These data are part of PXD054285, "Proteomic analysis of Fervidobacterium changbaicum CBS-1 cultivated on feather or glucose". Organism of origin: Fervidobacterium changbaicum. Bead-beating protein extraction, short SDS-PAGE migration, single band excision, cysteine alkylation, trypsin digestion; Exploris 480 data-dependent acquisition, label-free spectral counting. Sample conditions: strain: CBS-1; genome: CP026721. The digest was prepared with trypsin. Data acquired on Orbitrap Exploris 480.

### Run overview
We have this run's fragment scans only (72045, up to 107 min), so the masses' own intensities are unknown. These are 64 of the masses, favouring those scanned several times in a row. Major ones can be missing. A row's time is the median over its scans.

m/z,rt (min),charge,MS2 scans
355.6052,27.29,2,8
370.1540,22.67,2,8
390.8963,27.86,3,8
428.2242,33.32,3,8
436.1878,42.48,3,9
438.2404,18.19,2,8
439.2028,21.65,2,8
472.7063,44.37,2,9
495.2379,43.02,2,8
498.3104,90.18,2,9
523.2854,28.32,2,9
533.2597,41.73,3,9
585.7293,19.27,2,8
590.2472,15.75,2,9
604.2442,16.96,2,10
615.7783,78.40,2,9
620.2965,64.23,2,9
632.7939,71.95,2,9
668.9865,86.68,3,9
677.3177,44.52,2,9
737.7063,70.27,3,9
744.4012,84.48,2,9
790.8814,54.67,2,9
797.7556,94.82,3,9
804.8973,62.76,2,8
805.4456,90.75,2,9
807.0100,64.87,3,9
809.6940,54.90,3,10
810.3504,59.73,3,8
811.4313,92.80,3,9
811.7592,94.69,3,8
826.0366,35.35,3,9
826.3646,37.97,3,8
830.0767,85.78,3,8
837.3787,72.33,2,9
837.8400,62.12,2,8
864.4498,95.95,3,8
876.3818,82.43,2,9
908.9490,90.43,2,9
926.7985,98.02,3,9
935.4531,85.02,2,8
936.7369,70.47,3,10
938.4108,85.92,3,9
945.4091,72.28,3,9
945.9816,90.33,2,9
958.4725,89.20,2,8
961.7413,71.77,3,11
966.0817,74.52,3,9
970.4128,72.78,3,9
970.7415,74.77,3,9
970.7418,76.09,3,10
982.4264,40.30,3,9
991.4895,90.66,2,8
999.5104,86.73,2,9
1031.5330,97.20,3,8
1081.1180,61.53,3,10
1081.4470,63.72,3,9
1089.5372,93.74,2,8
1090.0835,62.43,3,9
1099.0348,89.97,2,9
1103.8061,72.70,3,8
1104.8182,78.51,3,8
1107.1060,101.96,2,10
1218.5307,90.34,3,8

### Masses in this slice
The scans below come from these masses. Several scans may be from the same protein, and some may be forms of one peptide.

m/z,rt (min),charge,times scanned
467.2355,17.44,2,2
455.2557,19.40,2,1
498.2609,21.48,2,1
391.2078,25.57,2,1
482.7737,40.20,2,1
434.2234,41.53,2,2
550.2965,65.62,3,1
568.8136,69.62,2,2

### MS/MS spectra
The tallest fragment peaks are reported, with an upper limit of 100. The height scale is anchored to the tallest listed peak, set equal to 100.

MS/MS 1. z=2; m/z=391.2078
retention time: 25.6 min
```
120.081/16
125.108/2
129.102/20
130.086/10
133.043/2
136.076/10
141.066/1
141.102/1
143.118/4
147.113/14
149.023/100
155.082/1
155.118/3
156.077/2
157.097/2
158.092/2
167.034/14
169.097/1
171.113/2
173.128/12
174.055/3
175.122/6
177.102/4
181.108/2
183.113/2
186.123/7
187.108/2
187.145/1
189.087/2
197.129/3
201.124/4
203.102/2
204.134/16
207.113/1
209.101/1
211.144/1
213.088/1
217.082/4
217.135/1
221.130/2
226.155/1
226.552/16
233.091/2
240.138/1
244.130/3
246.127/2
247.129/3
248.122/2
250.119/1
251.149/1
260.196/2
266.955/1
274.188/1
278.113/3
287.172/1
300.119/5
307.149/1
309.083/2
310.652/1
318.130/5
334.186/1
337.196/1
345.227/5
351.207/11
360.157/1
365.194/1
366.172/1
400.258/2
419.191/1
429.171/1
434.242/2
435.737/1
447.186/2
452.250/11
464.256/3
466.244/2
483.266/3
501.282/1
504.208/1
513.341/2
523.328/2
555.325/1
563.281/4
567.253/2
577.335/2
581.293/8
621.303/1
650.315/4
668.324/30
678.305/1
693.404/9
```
Matched peaks: 147.11 -> y_1+, 204.13 -> y_2+, 452.25 -> y_4+, 581.29 -> y_5+, 668.32 -> y_6+, 201.12 -> b_2+, 129.10 -> y_1-H2O+, 130.09 -> y_1-NH3+, 186.12 -> y_2-H2O+, 187.11 -> y_2-NH3+, 434.24 -> y_4-H2O+, 563.28 -> y_5-H2O+, 650.32 -> y_6-H2O+, 183.11 -> b_2-H2O+, 173.13 -> a_2+, 300.12 -> internal SET-H2O, 318.13 -> internal SET, 120.08 -> imm F
Best hit: LSETFGK
Conf.: 99%
Source protein: Cell division protein FtsA (ftsA, A0ABX5QPV3)

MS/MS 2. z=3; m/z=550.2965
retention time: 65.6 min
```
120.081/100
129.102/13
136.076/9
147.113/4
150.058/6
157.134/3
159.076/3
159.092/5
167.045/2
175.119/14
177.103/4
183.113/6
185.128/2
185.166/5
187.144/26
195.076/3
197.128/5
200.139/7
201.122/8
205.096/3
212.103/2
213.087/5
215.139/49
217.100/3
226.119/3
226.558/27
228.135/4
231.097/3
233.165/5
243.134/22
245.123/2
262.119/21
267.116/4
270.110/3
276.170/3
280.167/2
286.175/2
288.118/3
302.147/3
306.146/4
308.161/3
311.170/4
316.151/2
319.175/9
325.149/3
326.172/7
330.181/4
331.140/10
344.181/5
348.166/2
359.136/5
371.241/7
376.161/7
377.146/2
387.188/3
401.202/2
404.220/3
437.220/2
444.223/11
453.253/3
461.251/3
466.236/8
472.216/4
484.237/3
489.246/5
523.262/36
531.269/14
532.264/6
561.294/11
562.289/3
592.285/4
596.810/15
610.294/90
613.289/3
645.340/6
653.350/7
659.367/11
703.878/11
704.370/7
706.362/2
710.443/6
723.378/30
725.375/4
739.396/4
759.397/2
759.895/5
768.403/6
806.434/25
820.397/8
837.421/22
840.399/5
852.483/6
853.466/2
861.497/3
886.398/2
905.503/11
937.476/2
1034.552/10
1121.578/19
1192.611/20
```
Matched peaks: 175.12 -> y_1+, 371.24 -> y_3+, 531.27 -> y_4+, 659.37 -> y_5+, 330.18 -> y_5++, 806.43 -> y_6+, 905.50 -> y_7+, 453.25 -> y_7++, 1034.55 -> y_8+, 1121.58 -> y_9+, 561.29 -> y_9++, 1192.61 -> y_10+, 596.81 -> y_10++, 653.35 -> y_11++, 703.88 -> y_12++, 768.40 -> y_13++, 243.13 -> b_2+, 344.18 -> b_3+, 759.40 -> y_13-H2O++, 759.90 -> y_13-NH3++, 326.17 -> b_3-H2O+, 215.14 -> a_2+, 157.13 -> internal LA-CO, 159.08 -> internal AS, 185.13 -> internal LA, 197.13 -> internal PV, 213.09 -> internal ET-H2O, 231.10 -> internal ET, 270.11 -> internal ASE-H2O, 276.17 -> internal FK, 286.18 -> internal TLA, 288.12 -> internal ASE, 316.15 -> internal SEV, 387.19 -> internal ASEV, 401.20 -> internal LASE, 120.08 -> imm F
Best hit: IETLASEVFKC(cam)PVR
Conf.: 99%
Source protein: Cell division protein FtsA (ftsA, A0ABX5QPV3)

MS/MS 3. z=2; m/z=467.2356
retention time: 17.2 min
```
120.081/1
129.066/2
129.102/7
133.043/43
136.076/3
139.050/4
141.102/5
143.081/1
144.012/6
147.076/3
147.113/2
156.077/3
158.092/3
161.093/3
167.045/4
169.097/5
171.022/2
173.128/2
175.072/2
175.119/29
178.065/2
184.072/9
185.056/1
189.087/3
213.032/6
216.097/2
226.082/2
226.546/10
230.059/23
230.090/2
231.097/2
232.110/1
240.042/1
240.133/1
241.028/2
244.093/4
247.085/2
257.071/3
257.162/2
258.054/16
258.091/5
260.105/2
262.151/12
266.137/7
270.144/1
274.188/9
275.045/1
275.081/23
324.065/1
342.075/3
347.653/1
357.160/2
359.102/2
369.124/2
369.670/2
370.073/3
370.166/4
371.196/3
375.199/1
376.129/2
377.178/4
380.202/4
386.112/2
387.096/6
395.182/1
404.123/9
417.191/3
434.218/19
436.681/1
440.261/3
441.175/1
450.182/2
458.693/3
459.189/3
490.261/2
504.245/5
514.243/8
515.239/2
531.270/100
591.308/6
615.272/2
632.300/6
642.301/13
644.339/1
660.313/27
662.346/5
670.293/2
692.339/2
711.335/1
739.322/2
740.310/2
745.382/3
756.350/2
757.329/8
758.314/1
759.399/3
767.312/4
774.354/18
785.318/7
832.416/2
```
Matched peaks: 175.12 -> y_1+, 375.20 -> y_3+, 504.25 -> y_4+, 632.30 -> y_5+, 745.38 -> y_6+, 832.42 -> y_7+, 189.09 -> b_2+, 158.09 -> y_1-NH3+, 615.27 -> y_5-NH3+, 161.09 -> a_2+
Best hit: TSLQEAER
Conf.: 90%
Source protein: Cell division protein FtsA (ftsA, A0ABX5QPV3)

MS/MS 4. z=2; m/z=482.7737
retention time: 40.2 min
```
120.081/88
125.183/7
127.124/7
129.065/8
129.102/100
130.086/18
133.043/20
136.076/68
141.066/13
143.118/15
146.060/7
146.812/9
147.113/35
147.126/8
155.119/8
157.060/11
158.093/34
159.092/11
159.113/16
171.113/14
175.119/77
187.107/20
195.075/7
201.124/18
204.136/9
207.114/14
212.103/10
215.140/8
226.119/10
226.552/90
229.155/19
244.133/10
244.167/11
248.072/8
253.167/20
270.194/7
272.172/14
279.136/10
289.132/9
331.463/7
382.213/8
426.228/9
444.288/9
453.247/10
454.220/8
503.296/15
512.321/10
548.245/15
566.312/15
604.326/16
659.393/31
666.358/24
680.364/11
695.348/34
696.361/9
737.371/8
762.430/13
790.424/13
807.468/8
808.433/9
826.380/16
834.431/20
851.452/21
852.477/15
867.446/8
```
Matched peaks: 175.12 -> y_1+, 566.31 -> y_4+, 695.35 -> y_5+, 851.45 -> y_6+, 426.23 -> y_6++, 270.19 -> b_2+, 512.32 -> b_4+, 659.39 -> b_5+, 790.42 -> b_6+, 158.09 -> y_1-NH3+, 289.13 -> y_2-NH3+, 834.43 -> y_6-NH3+, 253.17 -> b_2-NH3+, 382.21 -> b_3-NH3+, 762.43 -> a_6+, 120.08 -> imm F
Best hit: LREIFMR
Conf.: 99%
Source protein: Cell division protein FtsA (ftsA, A0ABX5QPV3)

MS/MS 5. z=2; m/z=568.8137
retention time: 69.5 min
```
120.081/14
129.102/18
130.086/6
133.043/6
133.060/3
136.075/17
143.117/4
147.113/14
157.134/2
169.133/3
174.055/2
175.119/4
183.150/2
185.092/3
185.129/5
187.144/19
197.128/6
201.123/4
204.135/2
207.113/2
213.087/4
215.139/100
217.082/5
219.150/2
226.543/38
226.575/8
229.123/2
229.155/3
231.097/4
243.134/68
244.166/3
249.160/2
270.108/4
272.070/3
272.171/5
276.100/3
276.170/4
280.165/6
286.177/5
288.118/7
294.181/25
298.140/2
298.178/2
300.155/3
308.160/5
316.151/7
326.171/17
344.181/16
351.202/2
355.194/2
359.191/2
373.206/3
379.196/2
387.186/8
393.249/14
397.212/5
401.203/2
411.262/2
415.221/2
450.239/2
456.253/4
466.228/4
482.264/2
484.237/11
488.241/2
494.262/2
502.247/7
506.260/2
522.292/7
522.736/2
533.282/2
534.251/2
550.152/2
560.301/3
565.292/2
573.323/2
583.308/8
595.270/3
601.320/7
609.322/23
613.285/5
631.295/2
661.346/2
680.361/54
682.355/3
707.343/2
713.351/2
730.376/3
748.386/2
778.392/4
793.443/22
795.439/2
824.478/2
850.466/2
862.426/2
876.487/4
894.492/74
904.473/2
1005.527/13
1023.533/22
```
Against scan 2, the neutral mass is about 512.25 Da lighter. The peaks in common include scan 2's b_2+ and b_3+. Shifted by that mass: scan 2's y_5+ to 147.11 (y_1+ here), y_6+ to 294.18 (y_2+ here), y_7+ to 393.25 (y_3+ here), y_8+ to 522.29 (y_4+ here), y_9+ to 609.32 (y_5+ here).
Matched peaks: 147.11 -> y_1+, 294.18 -> y_2+, 393.25 -> y_3+, 522.29 -> y_4+, 609.32 -> y_5+, 680.36 -> y_6+, 793.44 -> y_7+, 894.49 -> y_8+, 1023.53 -> y_9+, 243.13 -> b_2+, 344.18 -> b_3+, 129.10 -> y_1-H2O+, 130.09 -> y_1-NH3+, 276.17 -> y_2-H2O+, 876.49 -> y_8-H2O+, 1005.53 -> y_9-H2O+, 326.17 -> b_3-H2O+, 215.14 -> a_2+, 560.30 -> precursor-NH3++, 157.13 -> internal LA-CO, 185.13 -> internal LA, 213.09 -> internal ET-H2O, 217.08 -> internal SE, 231.10 -> internal ET, 270.11 -> internal ASE-H2O, 286.18 -> internal TLA, 288.12 -> internal ASE, 298.14 -> internal SEV-H2O, 316.15 -> internal SEV, 373.21 -> internal TLAS, 387.19 -> internal ASEV, 401.20 -> internal LASE, 415.22 -> internal ETLA, 120.08 -> imm F
Best hit: IETLASEVFK
Conf.: 99%
Source protein: Cell division protein FtsA (ftsA, A0ABX5QPV3)

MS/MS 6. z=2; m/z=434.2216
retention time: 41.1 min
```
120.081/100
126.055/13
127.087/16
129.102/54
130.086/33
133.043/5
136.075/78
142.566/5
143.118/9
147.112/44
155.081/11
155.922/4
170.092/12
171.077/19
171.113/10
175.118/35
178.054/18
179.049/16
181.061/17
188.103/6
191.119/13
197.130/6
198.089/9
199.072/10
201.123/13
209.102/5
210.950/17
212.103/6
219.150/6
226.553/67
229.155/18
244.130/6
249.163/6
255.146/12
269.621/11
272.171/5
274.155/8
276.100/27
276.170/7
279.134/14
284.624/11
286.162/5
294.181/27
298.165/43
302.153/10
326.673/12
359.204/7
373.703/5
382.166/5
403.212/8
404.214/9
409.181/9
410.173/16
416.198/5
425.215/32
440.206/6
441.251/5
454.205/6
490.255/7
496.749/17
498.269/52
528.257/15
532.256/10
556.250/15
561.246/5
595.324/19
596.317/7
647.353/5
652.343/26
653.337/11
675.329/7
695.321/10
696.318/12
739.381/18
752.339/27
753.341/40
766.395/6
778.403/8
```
Matched peaks: 147.11 -> y_1+, 294.18 -> y_2+, 441.25 -> y_3+, 498.27 -> y_4+, 595.32 -> y_5+, 298.17 -> y_5++, 652.34 -> y_6+, 326.67 -> y_6++, 739.38 -> y_7+, 129.10 -> y_1-H2O+, 130.09 -> y_1-NH3+, 276.17 -> y_2-H2O+, 198.09 -> b_2-H2O+, 199.07 -> b_2-NH3+, 409.18 -> b_5-H2O+, 410.17 -> b_5-NH3+, 556.25 -> b_6-H2O+, 188.10 -> a_2+, 425.22 -> precursor-H2O++, 212.10 -> internal GPG, 120.08 -> imm F
Best hit: QSGPGFFK
Conf.: 99%
Source protein: Cell division protein FtsA (ftsA, A0ABX5QPV3)

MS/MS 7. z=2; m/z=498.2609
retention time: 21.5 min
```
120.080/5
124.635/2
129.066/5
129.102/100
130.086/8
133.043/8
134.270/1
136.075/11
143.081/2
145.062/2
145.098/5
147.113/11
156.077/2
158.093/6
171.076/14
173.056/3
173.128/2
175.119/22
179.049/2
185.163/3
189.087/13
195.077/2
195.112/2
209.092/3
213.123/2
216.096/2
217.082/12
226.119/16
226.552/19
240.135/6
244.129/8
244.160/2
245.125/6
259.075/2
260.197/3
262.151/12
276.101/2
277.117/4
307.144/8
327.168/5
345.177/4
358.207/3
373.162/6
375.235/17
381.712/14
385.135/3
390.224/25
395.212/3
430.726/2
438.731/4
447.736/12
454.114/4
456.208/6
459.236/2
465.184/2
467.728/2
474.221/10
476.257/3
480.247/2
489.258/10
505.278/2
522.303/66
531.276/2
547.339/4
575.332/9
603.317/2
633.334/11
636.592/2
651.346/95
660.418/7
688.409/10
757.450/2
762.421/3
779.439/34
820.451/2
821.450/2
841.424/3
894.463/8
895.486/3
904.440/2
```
Matched peaks: 175.12 -> y_1+, 262.15 -> y_2+, 375.24 -> y_3+, 522.30 -> y_4+, 651.35 -> y_5+, 779.44 -> y_6+, 390.22 -> y_6++, 894.46 -> y_7+, 447.74 -> y_7++, 217.08 -> b_2+, 345.18 -> b_3+, 474.22 -> b_4+, 158.09 -> y_1-NH3+, 245.13 -> y_2-NH3+, 358.21 -> y_3-NH3+, 505.28 -> y_4-NH3+, 633.33 -> y_5-H2O+, 762.42 -> y_6-NH3+, 381.71 -> y_6-NH3++, 438.73 -> y_7-H2O++, 327.17 -> b_3-H2O+, 456.21 -> b_4-H2O+, 189.09 -> a_2+, 489.26 -> precursor-H2O++, 244.13 -> internal DK, 277.12 -> internal EF, 120.08 -> imm F
Best hit: TDKEFLSR
Conf.: 99%
Source protein: Cell division protein FtsA (ftsA, A0ABX5QPV3)

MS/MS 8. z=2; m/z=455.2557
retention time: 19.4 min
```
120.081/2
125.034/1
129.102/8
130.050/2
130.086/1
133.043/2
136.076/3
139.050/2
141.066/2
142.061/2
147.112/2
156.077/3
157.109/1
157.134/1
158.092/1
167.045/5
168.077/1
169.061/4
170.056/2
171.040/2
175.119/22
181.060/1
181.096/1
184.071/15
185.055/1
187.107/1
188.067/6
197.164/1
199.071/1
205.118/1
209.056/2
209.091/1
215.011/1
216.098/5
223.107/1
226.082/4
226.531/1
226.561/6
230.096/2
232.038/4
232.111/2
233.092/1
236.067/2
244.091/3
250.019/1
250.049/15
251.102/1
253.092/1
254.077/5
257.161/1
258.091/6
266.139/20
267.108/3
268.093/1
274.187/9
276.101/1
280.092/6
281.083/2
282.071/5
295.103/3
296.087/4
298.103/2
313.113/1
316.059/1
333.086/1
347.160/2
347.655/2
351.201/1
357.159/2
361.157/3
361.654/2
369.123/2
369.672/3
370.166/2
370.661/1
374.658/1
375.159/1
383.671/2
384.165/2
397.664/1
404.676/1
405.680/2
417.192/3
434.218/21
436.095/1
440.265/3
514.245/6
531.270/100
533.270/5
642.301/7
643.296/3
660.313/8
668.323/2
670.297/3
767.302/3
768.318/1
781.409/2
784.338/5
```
Matched peaks: 147.11 -> y_1+, 351.20 -> y_3+, 668.32 -> y_6+, 781.41 -> y_7+, 129.10 -> y_1-H2O+, 130.09 -> y_1-NH3+, 187.11 -> y_2-NH3+, 120.08 -> imm F
Best hit: KLSETFGK
Conf.: 90%
Source protein: Cell division protein FtsA (ftsA, A0ABX5QPV3)

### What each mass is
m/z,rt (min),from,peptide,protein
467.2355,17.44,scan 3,TSLQEAER,ftsA
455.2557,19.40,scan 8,KLSETFGK,ftsA
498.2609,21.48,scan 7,TDKEFLSR,ftsA
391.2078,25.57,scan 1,LSETFGK,ftsA
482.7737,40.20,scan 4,LREIFMR,ftsA
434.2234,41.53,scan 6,QSGPGFFK,ftsA
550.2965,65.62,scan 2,IETLASEVFKC(cam)PVR,ftsA
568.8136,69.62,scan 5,IETLASEVFK,ftsA

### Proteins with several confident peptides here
- Scans 1, 2, 3, 4, 5, 6, 7 and 8: 8 peptides of Cell division protein FtsA (ftsA, A0ABX5QPV3). These scans cover residues 249-256, 287-294, 300-306, 342-355 and 408-423 of its 426 residues.